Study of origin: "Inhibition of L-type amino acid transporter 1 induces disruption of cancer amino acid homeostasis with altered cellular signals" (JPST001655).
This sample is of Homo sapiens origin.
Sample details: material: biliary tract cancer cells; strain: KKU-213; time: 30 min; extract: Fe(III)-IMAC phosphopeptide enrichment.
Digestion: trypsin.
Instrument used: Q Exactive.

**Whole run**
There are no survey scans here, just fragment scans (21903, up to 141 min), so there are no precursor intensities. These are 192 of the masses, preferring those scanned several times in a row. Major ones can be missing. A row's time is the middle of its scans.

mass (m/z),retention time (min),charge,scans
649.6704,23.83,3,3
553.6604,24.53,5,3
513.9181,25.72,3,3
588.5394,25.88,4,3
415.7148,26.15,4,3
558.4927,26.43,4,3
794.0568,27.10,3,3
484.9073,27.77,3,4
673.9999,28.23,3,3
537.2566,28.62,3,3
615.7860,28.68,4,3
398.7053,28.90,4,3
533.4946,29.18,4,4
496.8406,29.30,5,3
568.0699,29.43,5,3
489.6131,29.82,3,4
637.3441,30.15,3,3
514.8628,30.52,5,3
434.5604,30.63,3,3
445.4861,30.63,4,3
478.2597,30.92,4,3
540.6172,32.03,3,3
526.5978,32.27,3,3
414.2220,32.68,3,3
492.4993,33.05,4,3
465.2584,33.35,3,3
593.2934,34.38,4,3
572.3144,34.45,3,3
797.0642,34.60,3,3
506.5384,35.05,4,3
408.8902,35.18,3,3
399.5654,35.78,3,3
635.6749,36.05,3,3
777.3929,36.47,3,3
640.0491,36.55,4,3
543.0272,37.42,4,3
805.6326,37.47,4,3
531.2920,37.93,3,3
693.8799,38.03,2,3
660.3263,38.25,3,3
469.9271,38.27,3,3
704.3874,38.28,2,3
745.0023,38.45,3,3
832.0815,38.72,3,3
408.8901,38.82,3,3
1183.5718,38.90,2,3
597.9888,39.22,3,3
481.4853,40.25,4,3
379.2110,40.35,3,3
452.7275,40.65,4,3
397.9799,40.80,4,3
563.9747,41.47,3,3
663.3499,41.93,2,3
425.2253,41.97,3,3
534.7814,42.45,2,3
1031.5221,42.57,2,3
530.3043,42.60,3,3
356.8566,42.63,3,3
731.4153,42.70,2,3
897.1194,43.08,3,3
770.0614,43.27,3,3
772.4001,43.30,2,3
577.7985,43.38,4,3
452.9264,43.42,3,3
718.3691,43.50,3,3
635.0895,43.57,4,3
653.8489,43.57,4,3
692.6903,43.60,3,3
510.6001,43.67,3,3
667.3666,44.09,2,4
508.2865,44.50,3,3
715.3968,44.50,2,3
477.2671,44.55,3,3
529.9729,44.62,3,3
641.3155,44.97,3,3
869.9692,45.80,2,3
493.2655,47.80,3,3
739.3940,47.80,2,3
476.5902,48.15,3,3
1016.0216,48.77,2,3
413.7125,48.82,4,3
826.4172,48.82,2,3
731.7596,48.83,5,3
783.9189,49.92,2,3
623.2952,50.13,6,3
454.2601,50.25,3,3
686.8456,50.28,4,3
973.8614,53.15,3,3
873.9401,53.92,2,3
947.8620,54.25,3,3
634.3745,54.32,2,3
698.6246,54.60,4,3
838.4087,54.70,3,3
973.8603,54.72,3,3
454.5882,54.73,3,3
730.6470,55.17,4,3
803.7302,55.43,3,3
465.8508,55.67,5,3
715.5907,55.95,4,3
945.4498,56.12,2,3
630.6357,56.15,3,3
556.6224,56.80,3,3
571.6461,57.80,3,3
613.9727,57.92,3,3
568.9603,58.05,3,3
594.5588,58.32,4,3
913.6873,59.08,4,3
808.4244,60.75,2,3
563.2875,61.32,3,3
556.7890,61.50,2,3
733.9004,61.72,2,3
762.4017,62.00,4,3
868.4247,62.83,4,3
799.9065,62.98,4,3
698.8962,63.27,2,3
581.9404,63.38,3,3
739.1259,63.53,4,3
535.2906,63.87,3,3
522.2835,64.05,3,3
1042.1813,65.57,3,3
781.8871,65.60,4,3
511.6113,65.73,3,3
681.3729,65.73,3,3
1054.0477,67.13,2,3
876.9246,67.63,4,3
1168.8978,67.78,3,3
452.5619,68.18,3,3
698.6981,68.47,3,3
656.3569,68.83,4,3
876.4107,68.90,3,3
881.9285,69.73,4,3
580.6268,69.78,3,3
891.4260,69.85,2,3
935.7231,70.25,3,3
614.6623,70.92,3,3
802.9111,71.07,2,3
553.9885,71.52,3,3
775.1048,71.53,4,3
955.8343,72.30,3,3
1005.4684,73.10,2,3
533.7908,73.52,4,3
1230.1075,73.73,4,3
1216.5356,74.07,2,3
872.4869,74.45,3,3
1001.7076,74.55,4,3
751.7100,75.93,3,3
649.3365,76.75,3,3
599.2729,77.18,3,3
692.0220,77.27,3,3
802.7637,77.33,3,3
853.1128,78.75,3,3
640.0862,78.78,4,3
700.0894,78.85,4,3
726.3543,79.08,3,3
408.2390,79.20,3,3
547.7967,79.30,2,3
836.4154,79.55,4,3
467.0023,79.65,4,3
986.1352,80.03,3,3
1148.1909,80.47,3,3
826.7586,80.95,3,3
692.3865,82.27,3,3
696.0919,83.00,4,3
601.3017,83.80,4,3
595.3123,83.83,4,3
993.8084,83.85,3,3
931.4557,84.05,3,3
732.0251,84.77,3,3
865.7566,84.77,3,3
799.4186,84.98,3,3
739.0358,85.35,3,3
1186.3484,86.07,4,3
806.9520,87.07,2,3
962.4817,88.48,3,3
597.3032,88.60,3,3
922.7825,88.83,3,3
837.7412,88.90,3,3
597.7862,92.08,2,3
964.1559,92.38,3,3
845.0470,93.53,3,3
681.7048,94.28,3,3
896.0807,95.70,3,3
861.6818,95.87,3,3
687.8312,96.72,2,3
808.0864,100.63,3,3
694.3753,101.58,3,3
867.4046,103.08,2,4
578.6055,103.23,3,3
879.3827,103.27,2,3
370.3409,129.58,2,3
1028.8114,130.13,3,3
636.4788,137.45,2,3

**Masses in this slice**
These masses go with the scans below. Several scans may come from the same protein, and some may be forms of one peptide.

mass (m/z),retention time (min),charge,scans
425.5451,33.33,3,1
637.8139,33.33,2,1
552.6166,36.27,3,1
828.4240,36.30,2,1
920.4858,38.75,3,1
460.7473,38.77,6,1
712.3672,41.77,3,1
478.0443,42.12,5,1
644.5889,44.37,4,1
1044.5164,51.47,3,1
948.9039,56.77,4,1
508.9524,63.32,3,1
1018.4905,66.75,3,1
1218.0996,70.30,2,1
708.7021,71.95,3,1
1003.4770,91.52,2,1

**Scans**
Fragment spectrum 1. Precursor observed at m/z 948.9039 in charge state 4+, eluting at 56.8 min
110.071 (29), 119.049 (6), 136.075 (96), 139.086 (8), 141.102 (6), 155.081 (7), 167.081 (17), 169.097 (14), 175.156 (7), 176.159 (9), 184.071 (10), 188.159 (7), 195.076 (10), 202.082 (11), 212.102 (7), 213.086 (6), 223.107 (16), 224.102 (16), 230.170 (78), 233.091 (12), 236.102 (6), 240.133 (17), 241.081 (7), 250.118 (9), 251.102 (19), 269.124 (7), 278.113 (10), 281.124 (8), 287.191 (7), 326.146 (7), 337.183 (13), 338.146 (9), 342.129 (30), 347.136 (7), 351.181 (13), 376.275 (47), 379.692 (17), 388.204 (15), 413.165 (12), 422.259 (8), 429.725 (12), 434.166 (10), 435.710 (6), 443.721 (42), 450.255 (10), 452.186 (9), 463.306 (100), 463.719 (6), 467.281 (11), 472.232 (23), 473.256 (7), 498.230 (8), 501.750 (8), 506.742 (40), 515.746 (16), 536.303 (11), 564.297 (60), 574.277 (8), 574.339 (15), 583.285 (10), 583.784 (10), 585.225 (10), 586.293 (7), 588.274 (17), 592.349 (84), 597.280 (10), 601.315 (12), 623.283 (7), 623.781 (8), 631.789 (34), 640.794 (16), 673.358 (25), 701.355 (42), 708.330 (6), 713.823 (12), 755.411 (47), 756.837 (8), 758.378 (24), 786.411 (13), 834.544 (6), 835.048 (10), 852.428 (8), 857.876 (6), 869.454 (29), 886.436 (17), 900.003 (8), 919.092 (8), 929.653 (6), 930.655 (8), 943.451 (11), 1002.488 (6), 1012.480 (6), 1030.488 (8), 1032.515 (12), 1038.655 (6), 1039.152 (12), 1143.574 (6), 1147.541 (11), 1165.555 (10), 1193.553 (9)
Leading candidate: [+229.1629]-GYNHGQGSYS[+79.9663]YSNSYNSPGGGGGSDYNYESK[+229.1629] as its M+1 isotope
How sure: 0.45
Alternatives: [+229.1629]-GYNHGQGSYSYS[+79.9663]NSYNSPGGGGGSDYNYESK[+229.1629] as its M+1 isotope (0.25); [+229.1629]-GYNHGQGSYSYSNSYNS[+79.9663]PGGGGGSDYNYESK[+229.1629] as its M+1 isotope (0.15)
Fragment annotation, taking the likeliest candidate: 376.275 is y1+, 463.306 is y2+, 592.349 is y3+, 755.411 is y4+, 869.454 is y5+, 1032.515 is y6+, 1147.541 is y7+, 574.277 is y7++, 287.191 is b1+, 450.255 is b2+, 564.297 is b3+, 701.355 is b4+, 351.181 is b4++, 758.378 is b5+, 379.692 is b5++, 886.436 is b6+, 443.721 is b6++, 943.451 is b7+, 472.232 is b7++, 1030.488 is b8+, 515.746 is b8++, 1193.553 is b9+, 597.280 is b9++, 574.339 is y3-H2O+, 852.428 is y5-NH3+, 463.719 is b7-NH3++, 1012.480 is b8-H2O+, 506.742 is b8-H2O++, 588.274 is b9-H2O++, 631.789 is b10-H3PO4++, 756.837 is b12-H3PO4++, 422.259 is a2+, 536.303 is a3+, 673.358 is a4+, 1002.488 is a8+, 1165.555 is a9+, 155.081 is internal-PG, 184.071 is internal-SN-H2O, 202.082 is internal-SN, 212.102 is internal-PGG, 223.107 is internal-SY-CO, 233.091 is internal-SY-H2O, 250.118 is internal-YN-CO, 251.102 is internal-SY, 269.124 is internal-PGGG, 278.113 is internal-YN, 326.146 is internal-PGGGG, 110.071 is immonium H, 136.075 is immonium Y, 230.170 is intact tag

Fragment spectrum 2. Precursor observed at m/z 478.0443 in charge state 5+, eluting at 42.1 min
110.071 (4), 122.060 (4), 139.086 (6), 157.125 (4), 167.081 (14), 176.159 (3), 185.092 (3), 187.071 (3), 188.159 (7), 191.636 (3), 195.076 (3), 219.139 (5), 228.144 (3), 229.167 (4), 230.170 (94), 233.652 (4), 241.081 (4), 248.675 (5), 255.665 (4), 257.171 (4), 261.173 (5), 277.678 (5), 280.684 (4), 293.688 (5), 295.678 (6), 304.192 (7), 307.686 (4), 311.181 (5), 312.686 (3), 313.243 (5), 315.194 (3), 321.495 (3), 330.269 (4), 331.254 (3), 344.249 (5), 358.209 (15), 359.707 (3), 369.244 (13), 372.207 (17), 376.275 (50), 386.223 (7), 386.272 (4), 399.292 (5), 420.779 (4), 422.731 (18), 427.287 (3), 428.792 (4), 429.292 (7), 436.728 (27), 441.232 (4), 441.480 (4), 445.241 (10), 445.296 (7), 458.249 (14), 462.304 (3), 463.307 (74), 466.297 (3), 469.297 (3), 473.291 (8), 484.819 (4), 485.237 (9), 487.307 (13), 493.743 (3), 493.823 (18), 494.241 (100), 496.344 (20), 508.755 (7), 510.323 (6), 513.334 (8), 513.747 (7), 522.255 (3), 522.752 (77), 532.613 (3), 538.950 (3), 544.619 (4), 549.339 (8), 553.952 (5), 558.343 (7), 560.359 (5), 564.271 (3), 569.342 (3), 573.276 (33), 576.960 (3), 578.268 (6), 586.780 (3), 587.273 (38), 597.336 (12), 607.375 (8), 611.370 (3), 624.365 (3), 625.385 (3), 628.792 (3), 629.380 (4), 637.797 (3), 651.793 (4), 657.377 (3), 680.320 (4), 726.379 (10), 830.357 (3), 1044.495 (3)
Leading candidate: [+229.1629]-RPMEEDGEEK[+229.1629]S[+79.9663]PSK[+229.1629]
How sure: 0.99
Fragment annotation: 376.275 is y1+, 463.307 is y2+, 560.359 is y3+, 280.684 is y3++, 386.272 is b1+, 307.686 is b3++, 372.207 is b4++, 436.728 is b5++, 494.241 is b6++, 1044.495 is b7+, 522.752 is b7++, 587.273 is b8++, 651.793 is b9++, 553.952 is b10+++, 445.296 is y2-H2O+, 629.380 is y4-H3PO4+, 315.194 is y4-H3PO4++, 493.823 is y5-H3PO4++, 558.343 is y6-H3PO4++, 466.297 is b2-NH3+, 233.652 is b2-NH3++, 597.336 is b3-NH3+, 726.379 is b4-NH3+, 485.237 is b6-H2O++, 513.747 is b7-H2O++, 578.268 is b8-H2O++, 167.081 is internal-PS-H2O, 185.092 is internal-PS, 187.071 is internal-GE, 469.297 is internal-EK[+229.1629]-H2O, 487.307 is internal-EK[+229.1629], 230.170 is intact tag

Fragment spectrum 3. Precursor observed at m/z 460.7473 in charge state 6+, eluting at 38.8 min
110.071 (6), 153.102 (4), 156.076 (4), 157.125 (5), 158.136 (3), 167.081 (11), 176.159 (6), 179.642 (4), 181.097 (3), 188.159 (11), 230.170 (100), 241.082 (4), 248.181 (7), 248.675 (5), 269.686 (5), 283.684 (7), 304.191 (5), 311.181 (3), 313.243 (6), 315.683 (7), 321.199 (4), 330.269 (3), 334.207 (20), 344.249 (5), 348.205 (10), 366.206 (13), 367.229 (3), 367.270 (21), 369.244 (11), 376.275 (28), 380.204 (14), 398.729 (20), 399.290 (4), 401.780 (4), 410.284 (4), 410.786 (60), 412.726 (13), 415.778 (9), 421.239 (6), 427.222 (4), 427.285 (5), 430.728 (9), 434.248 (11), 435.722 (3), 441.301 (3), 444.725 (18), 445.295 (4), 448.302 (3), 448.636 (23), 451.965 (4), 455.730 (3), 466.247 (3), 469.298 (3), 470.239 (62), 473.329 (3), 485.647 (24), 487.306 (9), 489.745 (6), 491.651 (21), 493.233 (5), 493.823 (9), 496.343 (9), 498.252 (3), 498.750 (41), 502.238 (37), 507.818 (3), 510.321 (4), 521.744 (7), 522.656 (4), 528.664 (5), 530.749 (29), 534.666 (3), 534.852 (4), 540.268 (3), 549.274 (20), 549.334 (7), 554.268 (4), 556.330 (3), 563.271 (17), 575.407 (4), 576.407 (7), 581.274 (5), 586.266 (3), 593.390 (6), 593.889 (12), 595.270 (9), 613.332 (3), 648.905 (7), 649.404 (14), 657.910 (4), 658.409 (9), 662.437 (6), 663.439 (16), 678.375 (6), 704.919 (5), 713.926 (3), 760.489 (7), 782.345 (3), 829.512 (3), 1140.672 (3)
Leading candidate: [+229.1629]-RPM[+15.9949]EEDGEEK[+229.1629]SPS[+79.9663]K[+229.1629]K[+229.1629]
How sure: 0.85
Alternatives: [+229.1629]-RPM[+15.9949]EEDGEEK[+229.1629]S[+79.9663]PSK[+229.1629]K[+229.1629] (0.15)
Fragment annotation, taking the likeliest candidate: 376.275 is y1+, 367.270 is y2++, 315.683 is b3++, 380.204 is b4++, 444.725 is b5++, 502.238 is b6++, 530.749 is b7++, 595.270 is b8++, 401.780 is y3-H3PO4++, 493.823 is y5-H3PO4++, 613.332 is b3-NH3+, 435.722 is b5-H2O++, 493.233 is b6-H2O++, 521.744 is b7-H2O++, 586.266 is b8-H2O++, 230.170 is intact tag

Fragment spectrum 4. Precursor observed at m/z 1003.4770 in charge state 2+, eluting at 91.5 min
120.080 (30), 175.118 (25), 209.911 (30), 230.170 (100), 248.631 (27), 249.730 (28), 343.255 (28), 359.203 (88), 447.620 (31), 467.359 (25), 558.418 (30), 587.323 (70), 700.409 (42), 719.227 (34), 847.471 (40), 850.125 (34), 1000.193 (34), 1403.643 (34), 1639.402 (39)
Leading candidate: [+229.1629]-LEDIFQQEFST[+79.9663]PSR
How sure: 0.75
Alternatives: [+229.1629]-LEDIFQQEFS[+79.9663]TPSR (0.15)
Fragment annotation, taking the likeliest candidate: 175.118 is y1+, 359.203 is y3+, 343.255 is b1+, 587.323 is b3+, 700.409 is b4+, 847.471 is b5+, 120.080 is immonium F, 230.170 is intact tag

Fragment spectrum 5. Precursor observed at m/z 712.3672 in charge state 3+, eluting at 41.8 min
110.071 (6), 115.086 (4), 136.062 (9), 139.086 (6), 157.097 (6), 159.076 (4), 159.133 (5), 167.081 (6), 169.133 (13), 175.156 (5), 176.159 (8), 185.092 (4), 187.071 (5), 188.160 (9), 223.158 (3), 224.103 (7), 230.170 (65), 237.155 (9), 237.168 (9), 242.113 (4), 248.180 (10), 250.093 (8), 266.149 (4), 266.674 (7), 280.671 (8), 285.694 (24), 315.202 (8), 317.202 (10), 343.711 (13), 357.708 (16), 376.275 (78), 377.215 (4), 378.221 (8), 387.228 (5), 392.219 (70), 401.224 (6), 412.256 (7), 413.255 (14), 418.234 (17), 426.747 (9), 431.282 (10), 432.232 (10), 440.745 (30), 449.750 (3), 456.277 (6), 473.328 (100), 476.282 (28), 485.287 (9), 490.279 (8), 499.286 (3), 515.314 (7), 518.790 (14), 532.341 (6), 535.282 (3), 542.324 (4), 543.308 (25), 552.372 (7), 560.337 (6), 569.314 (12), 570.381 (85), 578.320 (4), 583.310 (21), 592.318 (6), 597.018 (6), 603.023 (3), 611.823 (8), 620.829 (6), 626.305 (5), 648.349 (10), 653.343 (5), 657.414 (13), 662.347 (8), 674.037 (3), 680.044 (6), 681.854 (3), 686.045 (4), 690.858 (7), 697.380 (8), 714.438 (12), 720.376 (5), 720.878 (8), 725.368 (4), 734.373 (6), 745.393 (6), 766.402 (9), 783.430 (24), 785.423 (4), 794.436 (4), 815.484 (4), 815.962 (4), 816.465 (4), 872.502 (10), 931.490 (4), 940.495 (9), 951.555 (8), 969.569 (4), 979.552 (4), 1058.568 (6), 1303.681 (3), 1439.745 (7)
Leading candidate: [+229.1629]-SRSPGS[+79.9663]PVGEGTGSPPK[+229.1629]
How sure: 0.99
Fragment annotation: 376.275 is y1+, 473.328 is y2+, 237.168 is y2++, 570.381 is y3+, 285.694 is y3++, 657.414 is y4+, 714.438 is y5+, 815.484 is y6+, 872.502 is y7+, 1058.568 is y9+, 317.202 is b1+, 237.155 is b2++, 560.337 is b3+, 280.671 is b3++, 357.708 is b5++, 552.372 is y3-H2O+, 456.277 is b2-NH3+, 542.324 is b3-H2O+, 543.308 is b3-NH3+, 697.380 is b5-NH3+, 783.430 is b6-H3PO4+, 392.219 is b6-H3PO4++, 440.745 is b7-H3PO4++, 979.552 is b8-H3PO4+, 490.279 is b8-H3PO4++, 518.790 is b9-H3PO4++, 583.310 is b10-H3PO4++, 611.823 is b11-H3PO4++, 662.347 is b12-H3PO4++, 690.858 is b13-H3PO4++, 734.373 is b14-H3PO4++, 532.341 is a3+, 157.097 is internal-VG, 159.076 is internal-GT, 167.081 is internal-SP-H2O, 185.092 is internal-SP, 187.071 is internal-GE, 224.103 is internal-SPG-H2O, 242.113 is internal-SPG, 230.170 is intact tag

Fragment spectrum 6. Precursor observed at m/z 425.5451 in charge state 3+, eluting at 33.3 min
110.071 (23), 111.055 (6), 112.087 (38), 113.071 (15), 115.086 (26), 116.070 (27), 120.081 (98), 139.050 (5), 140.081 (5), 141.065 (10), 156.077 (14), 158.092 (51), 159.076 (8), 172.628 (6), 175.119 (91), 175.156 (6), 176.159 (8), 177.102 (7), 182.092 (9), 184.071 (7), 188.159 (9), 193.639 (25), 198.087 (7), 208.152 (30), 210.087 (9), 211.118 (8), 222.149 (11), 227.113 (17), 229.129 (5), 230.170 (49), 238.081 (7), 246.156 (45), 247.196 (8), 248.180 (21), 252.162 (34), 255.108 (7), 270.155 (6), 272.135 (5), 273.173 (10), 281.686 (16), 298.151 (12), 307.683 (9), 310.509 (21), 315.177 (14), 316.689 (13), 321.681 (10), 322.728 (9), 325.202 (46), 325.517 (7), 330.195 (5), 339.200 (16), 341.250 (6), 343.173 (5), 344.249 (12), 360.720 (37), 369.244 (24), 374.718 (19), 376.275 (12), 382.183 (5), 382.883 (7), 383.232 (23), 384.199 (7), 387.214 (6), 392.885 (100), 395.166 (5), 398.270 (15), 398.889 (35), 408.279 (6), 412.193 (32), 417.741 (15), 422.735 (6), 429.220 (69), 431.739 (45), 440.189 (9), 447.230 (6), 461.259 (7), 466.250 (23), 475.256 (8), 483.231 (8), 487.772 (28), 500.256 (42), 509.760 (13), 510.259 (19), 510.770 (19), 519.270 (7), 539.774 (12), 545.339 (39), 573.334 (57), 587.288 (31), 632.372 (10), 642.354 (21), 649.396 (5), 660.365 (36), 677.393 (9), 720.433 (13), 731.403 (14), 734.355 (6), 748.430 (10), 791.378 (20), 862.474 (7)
Leading candidate: [+229.1629]-RGFSANS[+79.9663]AR
How sure: 0.99
Fragment annotation: 175.119 is y1+, 246.156 is y2+, 193.639 is b1++, 222.149 is b2++, 677.393 is b4+, 339.200 is b4++, 748.430 is b5+, 374.718 is b5++, 862.474 is b6+, 431.739 is b6++, 158.092 is y1-NH3+, 229.129 is y2-NH3+, 315.177 is y3-H3PO4+, 429.220 is y4-H3PO4+, 500.256 is y5-H3PO4+, 587.288 is y6-H3PO4+, 734.355 is y7-H3PO4+, 791.378 is y8-H3PO4+, 573.334 is b3-NH3+, 660.365 is b4-NH3+, 330.195 is b4-H2O++, 731.403 is b5-NH3+, 422.735 is b6-H2O++, 466.250 is b7-H3PO4++, 649.396 is a4+, 720.433 is a5+, 392.885 is precursor-H3PO4+++, 141.065 is internal-SA-H2O, 159.076 is internal-SA, 112.087 is immonium R-NH3, 120.081 is immonium F, 230.170 is intact tag

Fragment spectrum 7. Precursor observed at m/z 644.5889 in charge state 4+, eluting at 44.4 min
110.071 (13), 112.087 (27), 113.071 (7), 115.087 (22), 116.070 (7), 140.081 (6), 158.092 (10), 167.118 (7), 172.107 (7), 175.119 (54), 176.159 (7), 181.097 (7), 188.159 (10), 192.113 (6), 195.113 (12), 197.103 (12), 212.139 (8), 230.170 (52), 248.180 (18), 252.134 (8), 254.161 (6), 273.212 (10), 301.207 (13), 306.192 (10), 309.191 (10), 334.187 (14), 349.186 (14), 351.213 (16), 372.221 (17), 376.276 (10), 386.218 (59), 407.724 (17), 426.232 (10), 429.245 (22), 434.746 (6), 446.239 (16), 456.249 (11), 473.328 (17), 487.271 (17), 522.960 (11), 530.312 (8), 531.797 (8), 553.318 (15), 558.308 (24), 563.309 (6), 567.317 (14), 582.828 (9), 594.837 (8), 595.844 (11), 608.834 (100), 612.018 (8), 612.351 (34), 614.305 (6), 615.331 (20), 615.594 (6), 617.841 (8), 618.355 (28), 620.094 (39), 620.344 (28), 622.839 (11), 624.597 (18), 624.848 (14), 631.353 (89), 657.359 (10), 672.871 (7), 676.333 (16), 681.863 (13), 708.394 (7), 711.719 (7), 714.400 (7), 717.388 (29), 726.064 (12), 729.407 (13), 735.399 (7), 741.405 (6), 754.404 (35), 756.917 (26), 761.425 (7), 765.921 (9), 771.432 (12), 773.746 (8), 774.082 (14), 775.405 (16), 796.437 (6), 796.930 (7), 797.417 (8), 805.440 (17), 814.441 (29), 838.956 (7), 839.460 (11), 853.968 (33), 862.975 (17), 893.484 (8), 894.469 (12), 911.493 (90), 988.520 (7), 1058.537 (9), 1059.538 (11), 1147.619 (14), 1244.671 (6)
Leading candidate: [+229.1629]-AEGAGRPPPAT[+79.9663]PPRPPPSTSAVR
How sure: 0.99
Fragment annotation: 175.119 is y1+, 717.388 is y7+, 814.441 is y8+, 407.724 is y8++, 911.493 is y9+, 456.249 is y9++, 582.828 is y11++, 631.353 is y12++, 301.207 is b1+, 487.271 is b3+, 558.308 is b4+, 615.331 is b5+, 771.432 is b6+, 386.218 is b6++, 434.746 is b7++, 531.797 is b9++, 567.317 is b10++, 158.092 is y1-NH3+, 796.437 is y8-H2O+, 797.417 is y8-NH3+, 893.484 is y9-H2O+, 894.469 is y9-NH3+, 1147.619 is y11-NH3+, 1244.671 is y12-NH3+, 622.839 is y12-NH3++, 672.871 is y13-H3PO4++, 708.394 is y14-H3PO4++, 756.917 is y15-H3PO4++, 805.440 is y16-H3PO4++, 853.968 is y17-H3PO4++, 754.404 is b6-NH3+, 426.232 is b7-NH3++, 608.834 is b11-H3PO4++, 657.359 is b12-H3PO4++, 273.212 is a1+, 530.312 is a4+, 620.094 is precursor-H3PO4++++, 167.118 is internal-PP-CO, 195.113 is internal-PP, 254.161 is internal-RP, 351.213 is internal-RPP, 112.087 is immonium R-NH3, 230.170 is intact tag, 620.344 is precursor-H3PO4++++ isotope

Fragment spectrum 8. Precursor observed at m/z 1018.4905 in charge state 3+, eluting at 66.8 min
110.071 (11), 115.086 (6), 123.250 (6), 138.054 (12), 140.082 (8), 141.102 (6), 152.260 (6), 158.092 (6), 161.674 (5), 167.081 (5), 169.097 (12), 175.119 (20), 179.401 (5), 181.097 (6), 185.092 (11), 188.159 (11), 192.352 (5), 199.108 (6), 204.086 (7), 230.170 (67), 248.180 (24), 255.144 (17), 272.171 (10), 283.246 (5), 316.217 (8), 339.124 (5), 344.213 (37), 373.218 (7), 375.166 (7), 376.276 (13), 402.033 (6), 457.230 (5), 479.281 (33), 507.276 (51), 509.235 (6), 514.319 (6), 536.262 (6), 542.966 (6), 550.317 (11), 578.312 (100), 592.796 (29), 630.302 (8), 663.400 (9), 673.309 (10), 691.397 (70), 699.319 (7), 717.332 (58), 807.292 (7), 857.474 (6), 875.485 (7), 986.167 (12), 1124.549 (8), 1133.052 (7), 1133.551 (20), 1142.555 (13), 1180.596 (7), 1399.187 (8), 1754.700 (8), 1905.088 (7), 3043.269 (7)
Leading candidate: [+229.1629]-NYALPSPATTEGGSLT[+79.9663]PVRDSPC[+57.0215]TPR
How sure: 0.40
Alternatives: [+229.1629]-NYALPSPAT[+79.9663]TEGGSLTPVRDSPC[+57.0215]TPR (0.15); [+229.1629]-NYALPSPATTEGGS[+79.9663]LTPVRDSPC[+57.0215]TPR (0.15); [+229.1629]-NYALPSPATT[+79.9663]EGGSLTPVRDSPC[+57.0215]TPR (0.10); other (0.20)
Fragment annotation, taking the likeliest candidate: 175.119 is y1+, 272.171 is y2+, 373.218 is y3+, 630.302 is y5+, 717.332 is y6+, 592.796 is y10++, 344.213 is b1+, 507.276 is b2+, 578.312 is b3+, 691.397 is b4+, 875.485 is b6+, 158.092 is y1-NH3+, 255.144 is y2-NH3+, 699.319 is y6-H2O+, 1133.052 is y22-H3PO4++, 857.474 is b6-H2O+, 316.217 is a1+, 479.281 is a2+, 550.317 is a3+, 663.400 is a4+, 141.102 is internal-PA-CO, 167.081 is internal-PS-H2O, 169.097 is internal-PA, 181.097 is internal-TP-H2O, 185.092 is internal-PS, 199.108 is internal-TP, 230.170 is intact tag

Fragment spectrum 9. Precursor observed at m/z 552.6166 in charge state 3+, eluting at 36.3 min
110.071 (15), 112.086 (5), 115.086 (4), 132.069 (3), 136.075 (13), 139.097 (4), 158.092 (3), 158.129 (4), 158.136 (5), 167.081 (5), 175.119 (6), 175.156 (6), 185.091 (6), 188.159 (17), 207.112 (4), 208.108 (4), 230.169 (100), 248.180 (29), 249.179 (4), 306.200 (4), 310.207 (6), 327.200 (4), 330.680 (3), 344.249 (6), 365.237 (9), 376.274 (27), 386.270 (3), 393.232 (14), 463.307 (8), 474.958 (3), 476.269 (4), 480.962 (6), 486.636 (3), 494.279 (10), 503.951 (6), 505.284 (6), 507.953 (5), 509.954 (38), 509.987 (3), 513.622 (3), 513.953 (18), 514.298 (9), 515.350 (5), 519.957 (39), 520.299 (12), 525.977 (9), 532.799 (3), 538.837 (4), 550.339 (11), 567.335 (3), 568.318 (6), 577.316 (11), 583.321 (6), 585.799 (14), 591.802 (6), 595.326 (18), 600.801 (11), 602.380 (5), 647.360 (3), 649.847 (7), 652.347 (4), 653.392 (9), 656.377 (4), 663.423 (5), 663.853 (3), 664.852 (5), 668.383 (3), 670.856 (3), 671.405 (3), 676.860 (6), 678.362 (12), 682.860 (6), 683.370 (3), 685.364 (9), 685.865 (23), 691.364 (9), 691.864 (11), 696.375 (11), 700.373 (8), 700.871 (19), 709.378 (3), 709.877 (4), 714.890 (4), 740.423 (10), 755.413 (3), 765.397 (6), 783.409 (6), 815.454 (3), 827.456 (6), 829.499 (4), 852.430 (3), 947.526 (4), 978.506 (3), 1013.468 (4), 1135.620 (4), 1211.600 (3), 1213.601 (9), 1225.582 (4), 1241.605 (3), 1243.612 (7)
Leading candidate: [+229.1629]-YTTTSSS[+79.9663]SRK[+229.1629]
How sure: 0.45
Alternatives: [+229.1629]-YTTTSS[+79.9663]SSRK[+229.1629] (0.35); [+229.1629]-YTTTS[+79.9663]SSSRK[+229.1629] (0.15)
Fragment annotation, taking the likeliest candidate: 376.274 is y1+, 310.207 is y3++, 393.232 is b1+, 494.279 is b2+, 595.326 is b3+, 696.375 is b4+, 783.409 is b5+, 515.350 is y2-NH3+, 602.380 is y3-NH3+, 532.799 is y8-H3PO4++, 583.321 is y9-H3PO4++, 476.269 is b2-H2O+, 577.316 is b3-H2O+, 678.362 is b4-H2O+, 765.397 is b5-H2O+, 852.430 is b6-H2O+, 591.802 is b9-H3PO4++, 365.237 is a1+, 567.335 is a3+, 668.383 is a4+, 755.413 is a5+, 519.957 is precursor-H3PO4+++, 112.086 is immonium R-NH3, 136.075 is immonium Y, 230.169 is intact tag

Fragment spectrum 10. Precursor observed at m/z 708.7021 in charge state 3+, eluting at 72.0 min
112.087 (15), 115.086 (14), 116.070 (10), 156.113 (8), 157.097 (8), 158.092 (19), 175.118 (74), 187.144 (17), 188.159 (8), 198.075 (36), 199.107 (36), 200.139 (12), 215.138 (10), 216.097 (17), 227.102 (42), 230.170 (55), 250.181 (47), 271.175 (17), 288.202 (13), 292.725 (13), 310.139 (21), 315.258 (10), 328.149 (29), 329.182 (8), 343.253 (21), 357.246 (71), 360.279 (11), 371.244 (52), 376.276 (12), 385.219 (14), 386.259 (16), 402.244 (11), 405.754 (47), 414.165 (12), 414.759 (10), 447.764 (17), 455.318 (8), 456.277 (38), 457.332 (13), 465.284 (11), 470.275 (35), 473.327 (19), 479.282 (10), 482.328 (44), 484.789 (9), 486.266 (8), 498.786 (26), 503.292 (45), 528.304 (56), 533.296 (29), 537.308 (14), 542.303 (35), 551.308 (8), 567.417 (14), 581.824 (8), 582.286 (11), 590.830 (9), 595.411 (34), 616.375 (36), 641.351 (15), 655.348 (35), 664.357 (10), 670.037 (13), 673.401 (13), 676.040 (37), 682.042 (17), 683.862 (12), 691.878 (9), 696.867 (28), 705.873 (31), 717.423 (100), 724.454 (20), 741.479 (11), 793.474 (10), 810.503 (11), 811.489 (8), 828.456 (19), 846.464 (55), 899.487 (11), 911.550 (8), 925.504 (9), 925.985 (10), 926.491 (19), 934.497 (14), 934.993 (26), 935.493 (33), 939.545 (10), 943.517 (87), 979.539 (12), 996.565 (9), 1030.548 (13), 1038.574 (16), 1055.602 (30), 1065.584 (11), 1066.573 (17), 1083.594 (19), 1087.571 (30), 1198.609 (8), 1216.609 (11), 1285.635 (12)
Leading candidate: [+229.1629]-LRLES[+79.9663]EGSPETLTNLR
How sure: 0.99
Fragment annotation: 175.118 is y1+, 288.202 is y2+, 402.244 is y3+, 503.292 is y4+, 616.375 is y5+, 717.423 is y6+, 846.464 is y7+, 943.517 is y8+, 1030.548 is y9+, 1087.571 is y10+, 1216.609 is y11+, 343.253 is b1+, 250.181 is b2++, 741.479 is b4+, 371.244 is b4++, 158.092 is y1-NH3+, 271.175 is y2-NH3+, 385.219 is y3-NH3+, 486.266 is y4-NH3+, 828.456 is y7-H2O+, 925.504 is y8-H2O+, 926.491 is y8-NH3+, 1198.609 is y11-H2O+, 1285.635 is y12-H3PO4+, 482.328 is b2-NH3+, 595.411 is b3-NH3+, 724.454 is b4-NH3+, 810.503 is b5-H3PO4+, 405.754 is b5-H3PO4++, 939.545 is b6-H3PO4+, 470.275 is b6-H3PO4++, 996.565 is b7-H3PO4+, 498.786 is b7-H3PO4++, 1083.594 is b8-H3PO4+, 542.303 is b8-H3PO4++, 582.286 is b8-H2O++, 590.830 is b9-H3PO4++, 655.348 is b10-H3PO4++, 705.873 is b11-H3PO4++, 315.258 is a1+, 676.040 is precursor-H3PO4+++, 187.144 is internal-TL-CO, 199.107 is internal-PE-CO, 215.138 is internal-TL, 216.097 is internal-TN, 227.102 is internal-PE, 310.139 is internal-PET-H2O, 328.149 is internal-PET, 329.182 is internal-LTN, 112.087 is immonium R-NH3, 230.170 is intact tag

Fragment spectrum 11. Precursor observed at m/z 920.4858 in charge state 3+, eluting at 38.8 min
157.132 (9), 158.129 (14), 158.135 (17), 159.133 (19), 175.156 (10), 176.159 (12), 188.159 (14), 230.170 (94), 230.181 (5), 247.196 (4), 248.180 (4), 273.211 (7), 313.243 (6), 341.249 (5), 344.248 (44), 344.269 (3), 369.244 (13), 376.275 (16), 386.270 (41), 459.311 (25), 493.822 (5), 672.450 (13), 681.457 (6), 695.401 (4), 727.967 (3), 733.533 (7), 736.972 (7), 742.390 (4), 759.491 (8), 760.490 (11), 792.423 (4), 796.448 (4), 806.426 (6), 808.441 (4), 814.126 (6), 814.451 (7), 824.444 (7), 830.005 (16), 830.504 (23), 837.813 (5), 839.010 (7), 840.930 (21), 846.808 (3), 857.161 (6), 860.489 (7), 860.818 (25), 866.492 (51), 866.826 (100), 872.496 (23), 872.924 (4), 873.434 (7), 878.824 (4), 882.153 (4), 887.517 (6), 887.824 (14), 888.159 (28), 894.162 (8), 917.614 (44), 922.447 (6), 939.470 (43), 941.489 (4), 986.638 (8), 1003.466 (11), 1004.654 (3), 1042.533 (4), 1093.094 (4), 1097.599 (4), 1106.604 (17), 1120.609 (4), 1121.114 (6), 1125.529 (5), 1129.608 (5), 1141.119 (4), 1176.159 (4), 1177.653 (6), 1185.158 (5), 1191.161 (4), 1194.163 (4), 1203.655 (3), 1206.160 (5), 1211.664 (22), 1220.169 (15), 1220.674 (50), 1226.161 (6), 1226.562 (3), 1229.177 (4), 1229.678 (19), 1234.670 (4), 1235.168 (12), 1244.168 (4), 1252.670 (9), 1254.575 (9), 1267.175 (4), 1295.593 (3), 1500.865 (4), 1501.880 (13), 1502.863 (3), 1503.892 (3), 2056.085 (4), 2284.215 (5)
Leading candidate: [+229.1629]-RPM[+15.9949]EEDGEEK[+229.1629]S[+79.9663]PSK[+229.1629]K[+229.1629]
How sure: 0.99
Fragment annotation: 376.275 is y1+, 733.533 is y2+, 917.614 is y4+, 459.311 is y4++, 386.270 is b1+, 1003.466 is b6+, 986.638 is y5-H3PO4+, 493.822 is y5-H3PO4++, 672.450 is y6-H3PO4++, 736.972 is y7-H3PO4++, 830.005 is y9-H3PO4++, 887.517 is y10-H3PO4++, 695.401 is b4-CH4SO+, 824.444 is b5-CH4SO+, 939.470 is b6-CH4SO+, 1125.529 is b8-CH4SO+, 1254.575 is b9-CH4SO+, 872.924 is b11-H3PO4++, 887.824 is precursor-H3PO4+++, 230.170 is intact tag, 830.504 is y9-H3PO4++ isotope, 888.159 is precursor-H3PO4+++ isotope

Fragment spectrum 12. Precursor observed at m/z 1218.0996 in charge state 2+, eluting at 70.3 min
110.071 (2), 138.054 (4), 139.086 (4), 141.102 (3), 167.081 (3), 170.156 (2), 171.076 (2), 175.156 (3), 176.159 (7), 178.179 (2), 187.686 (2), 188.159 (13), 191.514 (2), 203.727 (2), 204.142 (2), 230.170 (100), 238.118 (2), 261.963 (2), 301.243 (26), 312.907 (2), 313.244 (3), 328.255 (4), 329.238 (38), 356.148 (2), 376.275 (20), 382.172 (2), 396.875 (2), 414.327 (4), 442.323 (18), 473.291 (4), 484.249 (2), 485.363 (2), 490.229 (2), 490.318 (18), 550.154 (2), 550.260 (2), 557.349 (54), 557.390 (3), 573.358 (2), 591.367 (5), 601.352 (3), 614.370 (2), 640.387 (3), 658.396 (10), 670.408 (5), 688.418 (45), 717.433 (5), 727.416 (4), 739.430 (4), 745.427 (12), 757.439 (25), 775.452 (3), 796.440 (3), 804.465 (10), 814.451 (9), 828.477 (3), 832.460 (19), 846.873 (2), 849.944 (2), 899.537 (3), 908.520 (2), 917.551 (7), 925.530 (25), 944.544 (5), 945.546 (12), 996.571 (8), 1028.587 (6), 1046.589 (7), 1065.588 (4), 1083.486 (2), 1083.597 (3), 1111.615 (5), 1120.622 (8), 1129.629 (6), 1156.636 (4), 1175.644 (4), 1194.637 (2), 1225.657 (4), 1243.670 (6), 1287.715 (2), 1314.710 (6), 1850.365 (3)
Leading candidate: [+229.1629]-VLDTSSLTQS[+79.9663]APAS[+79.9663]PTNK[+229.1629]
How sure: 0.70
Alternatives: [+229.1629]-VLDTSSLT[+79.9663]QSAPAS[+79.9663]PTNK[+229.1629] (0.30)
Fragment annotation, taking the likeliest candidate: 376.275 is y1+, 490.318 is y2+, 591.367 is y3+, 688.418 is y4+, 329.238 is b1+, 442.323 is b2+, 557.349 is b3+, 658.396 is b4+, 745.427 is b5+, 832.460 is b6+, 945.546 is b7+, 1046.589 is b8+, 473.291 is y2-NH3+, 573.358 is y3-H2O+, 670.408 is y4-H2O+, 757.439 is y5-H3PO4+, 828.477 is y6-H3PO4+, 925.530 is y7-H3PO4+, 996.571 is y8-H3PO4+, 640.387 is b4-H2O+, 727.416 is b5-H2O+, 814.451 is b6-H2O+, 1028.587 is b8-H2O+, 1156.636 is b9-H2O+, 1243.670 is b10-H3PO4+, 1314.710 is b11-H3PO4+, 301.243 is a1+, 414.327 is a2+, 717.433 is a5+, 804.465 is a6+, 917.551 is a7+, 230.170 is intact tag

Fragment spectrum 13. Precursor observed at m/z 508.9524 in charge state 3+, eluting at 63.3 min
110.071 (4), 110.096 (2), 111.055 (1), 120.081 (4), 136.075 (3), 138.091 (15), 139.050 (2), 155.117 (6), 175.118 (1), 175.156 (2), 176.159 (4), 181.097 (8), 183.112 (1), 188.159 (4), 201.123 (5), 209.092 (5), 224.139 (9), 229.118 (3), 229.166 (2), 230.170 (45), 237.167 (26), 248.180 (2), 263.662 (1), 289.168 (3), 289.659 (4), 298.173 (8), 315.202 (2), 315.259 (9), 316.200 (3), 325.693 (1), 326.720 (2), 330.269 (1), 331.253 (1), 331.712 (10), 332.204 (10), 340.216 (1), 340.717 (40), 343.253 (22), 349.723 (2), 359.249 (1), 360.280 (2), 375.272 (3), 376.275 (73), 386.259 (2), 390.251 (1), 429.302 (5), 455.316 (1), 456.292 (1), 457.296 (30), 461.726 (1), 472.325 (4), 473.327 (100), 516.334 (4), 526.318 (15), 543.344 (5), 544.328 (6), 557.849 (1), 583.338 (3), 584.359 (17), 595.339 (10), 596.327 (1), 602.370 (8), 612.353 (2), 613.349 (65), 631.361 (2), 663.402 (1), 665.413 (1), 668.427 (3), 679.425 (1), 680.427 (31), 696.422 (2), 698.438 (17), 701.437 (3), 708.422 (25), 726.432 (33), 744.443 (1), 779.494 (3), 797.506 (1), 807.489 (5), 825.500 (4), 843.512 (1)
Leading candidate: [+229.1629]-LNSS[+79.9663]IVEPK[+229.1629]
How sure: 0.70
Alternatives: [+229.1629]-LNS[+79.9663]SIVEPK[+229.1629] (0.30)
Fragment annotation, taking the likeliest candidate: 376.275 is y1+, 473.327 is y2+, 237.167 is y2++, 602.370 is y3+, 701.437 is y4+, 343.253 is b1+, 457.296 is b2+, 544.328 is b3+, 359.249 is y1-NH3+, 455.316 is y2-H2O+, 584.359 is y3-H2O+, 526.318 is b3-H2O+, 613.349 is b4-H3PO4+, 726.432 is b5-H3PO4+, 825.500 is b6-H3PO4+, 315.259 is a1+, 429.302 is a2+, 516.334 is a3+, 201.123 is internal-VE-CO, 229.118 is internal-VE, 230.170 is intact tag

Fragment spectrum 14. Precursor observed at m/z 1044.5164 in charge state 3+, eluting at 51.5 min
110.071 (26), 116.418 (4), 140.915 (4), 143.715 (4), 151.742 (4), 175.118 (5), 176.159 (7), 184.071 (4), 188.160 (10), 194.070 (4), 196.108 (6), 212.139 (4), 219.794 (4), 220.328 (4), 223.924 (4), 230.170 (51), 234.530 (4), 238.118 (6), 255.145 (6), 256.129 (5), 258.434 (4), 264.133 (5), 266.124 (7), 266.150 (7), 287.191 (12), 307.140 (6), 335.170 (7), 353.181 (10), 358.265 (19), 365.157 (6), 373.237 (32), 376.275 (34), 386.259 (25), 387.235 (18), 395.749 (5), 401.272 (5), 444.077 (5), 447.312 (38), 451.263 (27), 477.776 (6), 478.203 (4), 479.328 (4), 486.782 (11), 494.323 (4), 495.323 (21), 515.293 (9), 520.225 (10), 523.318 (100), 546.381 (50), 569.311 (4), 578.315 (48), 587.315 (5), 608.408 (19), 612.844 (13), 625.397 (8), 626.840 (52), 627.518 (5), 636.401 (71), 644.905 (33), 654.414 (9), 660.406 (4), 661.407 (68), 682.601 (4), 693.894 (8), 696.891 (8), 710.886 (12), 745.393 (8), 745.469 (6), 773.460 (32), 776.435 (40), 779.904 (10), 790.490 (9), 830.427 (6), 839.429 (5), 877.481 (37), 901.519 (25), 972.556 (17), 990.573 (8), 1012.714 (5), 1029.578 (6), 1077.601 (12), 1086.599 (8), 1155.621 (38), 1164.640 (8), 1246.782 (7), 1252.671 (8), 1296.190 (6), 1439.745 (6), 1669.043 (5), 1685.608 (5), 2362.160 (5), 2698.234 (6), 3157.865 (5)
Leading candidate: [+229.1629]-GVHIHQAGGSPPAS[+79.9663]STSSSSLTN[+0.9840]DVAK[+229.1629]
How sure: 0.90
Fragment annotation: 376.275 is y1+, 447.312 is y2+, 546.381 is y3+, 661.407 is y4+, 776.435 is y5+, 877.481 is y6+, 990.573 is y7+, 1077.601 is y8+, 1164.640 is y9+, 1439.745 is y12+, 287.191 is b1+, 386.259 is b2+, 523.318 is b3+, 636.401 is b4+, 773.460 is b5+, 387.235 is b5++, 901.519 is b6+, 451.263 is b6++, 972.556 is b7+, 486.782 is b7++, 1029.578 is b8+, 515.293 is b8++, 1086.599 is b9+, 587.315 is b10++, 477.776 is b7-H2O++, 1155.621 is b10-H2O+, 578.315 is b10-H2O++, 1252.671 is b11-H2O+, 626.840 is b11-H2O++, 710.886 is b13-H2O++, 358.265 is a2+, 495.323 is a3+, 608.408 is a4+, 745.469 is a5+, 266.124 is internal-HQ, 266.150 is internal-PPA, 353.181 is internal-SPPA, 110.071 is immonium H, 230.170 is intact tag

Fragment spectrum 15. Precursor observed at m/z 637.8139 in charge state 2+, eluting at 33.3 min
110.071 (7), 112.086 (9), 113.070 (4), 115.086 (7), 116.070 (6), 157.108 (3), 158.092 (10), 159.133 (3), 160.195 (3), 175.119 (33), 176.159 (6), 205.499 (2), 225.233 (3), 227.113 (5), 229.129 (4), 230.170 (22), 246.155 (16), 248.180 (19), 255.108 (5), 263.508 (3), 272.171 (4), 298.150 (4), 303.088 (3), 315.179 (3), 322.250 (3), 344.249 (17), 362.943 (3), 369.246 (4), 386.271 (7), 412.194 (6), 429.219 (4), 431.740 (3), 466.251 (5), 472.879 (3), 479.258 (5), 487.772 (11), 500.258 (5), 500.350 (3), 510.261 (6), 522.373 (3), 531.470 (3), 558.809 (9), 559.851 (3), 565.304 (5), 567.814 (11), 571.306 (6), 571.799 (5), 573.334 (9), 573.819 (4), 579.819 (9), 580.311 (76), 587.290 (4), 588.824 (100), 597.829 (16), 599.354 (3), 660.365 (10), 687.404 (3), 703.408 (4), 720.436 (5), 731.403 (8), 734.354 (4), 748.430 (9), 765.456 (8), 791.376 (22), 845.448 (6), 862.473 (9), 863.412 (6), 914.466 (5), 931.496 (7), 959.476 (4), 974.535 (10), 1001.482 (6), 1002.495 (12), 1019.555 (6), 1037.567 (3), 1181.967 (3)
Same neutral mass as scan 6, in a different charge state and at about the same time. Shared peaks include that scan's b5+, b6+, b6++, y1+ and y2+.
Leading candidate: [+229.1629]-RGFSANS[+79.9663]AR
How sure: 0.99
Fragment annotation: 175.119 is y1+, 246.155 is y2+, 386.271 is b1+, 748.430 is b5+, 862.473 is b6+, 431.740 is b6++, 157.108 is y1-H2O+, 158.092 is y1-NH3+, 229.129 is y2-NH3+, 315.179 is y3-H3PO4+, 429.219 is y4-H3PO4+, 500.258 is y5-H3PO4+, 587.290 is y6-H3PO4+, 734.354 is y7-H3PO4+, 791.376 is y8-H3PO4+, 573.334 is b3-NH3+, 660.365 is b4-NH3+, 731.403 is b5-NH3+, 845.448 is b6-NH3+, 931.496 is b7-H3PO4+, 466.251 is b7-H3PO4++, 720.436 is a5+, 588.824 is precursor-H3PO4++, 112.086 is immonium R-NH3, 230.170 is intact tag

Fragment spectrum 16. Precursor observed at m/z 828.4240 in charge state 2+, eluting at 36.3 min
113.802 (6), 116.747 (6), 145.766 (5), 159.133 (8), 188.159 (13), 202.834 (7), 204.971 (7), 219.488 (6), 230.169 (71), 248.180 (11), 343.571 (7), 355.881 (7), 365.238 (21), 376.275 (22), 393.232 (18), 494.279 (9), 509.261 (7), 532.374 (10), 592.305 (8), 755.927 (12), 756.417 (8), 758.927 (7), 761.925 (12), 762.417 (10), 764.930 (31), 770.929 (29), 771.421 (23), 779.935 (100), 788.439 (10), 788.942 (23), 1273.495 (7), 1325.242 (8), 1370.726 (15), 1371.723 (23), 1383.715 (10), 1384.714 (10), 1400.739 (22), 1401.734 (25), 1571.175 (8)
Leading candidate: [+229.1629]-YTT[+79.9663]TSSSSRK[+229.1629]
How sure: 0.20
Alternatives: [+229.1629]-YTTTSSSS[+79.9663]RK[+229.1629] (0.20); [+229.1629]-YTTTSS[+79.9663]SSRK[+229.1629] (0.15); [+229.1629]-YTTTSSS[+79.9663]SRK[+229.1629] (0.10); other (0.35)
Fragment annotation, taking the likeliest candidate: 376.275 is y1+, 532.374 is y2+, 393.232 is b1+, 494.279 is b2+, 365.238 is a1+, 230.169 is intact tag

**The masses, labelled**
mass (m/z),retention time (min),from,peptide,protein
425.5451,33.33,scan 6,[+229.1629]-RGFSANS[+79.9663]AR,"KRT6A (or a close relative), a contaminant"
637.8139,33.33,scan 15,[+229.1629]-RGFSANS[+79.9663]AR,"KRT6A (or a close relative), a contaminant"
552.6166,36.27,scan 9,[+229.1629]-YTTTSSS[+79.9663]SRK[+229.1629] (site uncertain),"KRT6A (or a close relative), a contaminant"
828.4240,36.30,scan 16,[+229.1629]-YTT[+79.9663]TSSSSRK[+229.1629] (only a guess),"KRT6A (or a close relative), a contaminant, if the peptide is right"
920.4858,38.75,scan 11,[+229.1629]-RPM[+15.9949]EEDGEEK[+229.1629]S[+79.9663]PSK[+229.1629]K[+229.1629],ILF3
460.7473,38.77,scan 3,[+229.1629]-RPM[+15.9949]EEDGEEK[+229.1629]SPS[+79.9663]K[+229.1629]K[+229.1629] (site uncertain),ILF3
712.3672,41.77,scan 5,[+229.1629]-SRSPGS[+79.9663]PVGEGTGSPPK[+229.1629],ADD1
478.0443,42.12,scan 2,[+229.1629]-RPMEEDGEEK[+229.1629]S[+79.9663]PSK[+229.1629],ILF3
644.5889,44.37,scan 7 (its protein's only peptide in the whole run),[+229.1629]-AEGAGRPPPAT[+79.9663]PPRPPPSTSAVR,FAM110A (rests on one peptide)
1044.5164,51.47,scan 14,[+229.1629]-GVHIHQAGGSPPAS[+79.9663]STSSSSLTN[+0.9840]DVAK[+229.1629],RPTOR
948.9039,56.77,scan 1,[+229.1629]-GYNHGQGSYS[+79.9663]YSNSYNSPGGGGGSDYNYESK[+229.1629] as its M+1 isotope (site uncertain),ILF3
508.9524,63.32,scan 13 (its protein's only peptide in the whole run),[+229.1629]-LNSS[+79.9663]IVEPK[+229.1629] (site uncertain),NFKB2 (rests on one peptide)
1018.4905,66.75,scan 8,[+229.1629]-NYALPSPATTEGGSLT[+79.9663]PVRDSPC[+57.0215]TPR (only a guess),"RPTOR, if the peptide is right"
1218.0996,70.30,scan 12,[+229.1629]-VLDTSSLTQS[+79.9663]APAS[+79.9663]PTNK[+229.1629] (site uncertain),RPTOR
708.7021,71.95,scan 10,[+229.1629]-LRLES[+79.9663]EGSPETLTNLR,HACD3
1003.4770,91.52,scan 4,[+229.1629]-LEDIFQQEFST[+79.9663]PSR (site uncertain),SENP3

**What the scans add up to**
- Scans 1, 2, 3 and 11: 3 peptides of Interleukin enhancer-binding factor 3 (ILF3, Q12906). These scans cover residues 372-386 and 776-806 of its 894 residues.
- Scans 6, 9 and 15: 2 peptides of Keratin, type II cytoskeletal 6A (KRT6A, P02538), a common contaminant. These scans cover residues 16-24 and 551-560 of its 564 residues. Each could also come from a close relative. Scan 16 may belong here too.
- Scans 12 and 14: 2 peptides of Regulatory-associated protein of mTOR (RPTOR, Q8N122). These scans cover residues 850-894 of its 1335 residues. Scan 8 may belong here too.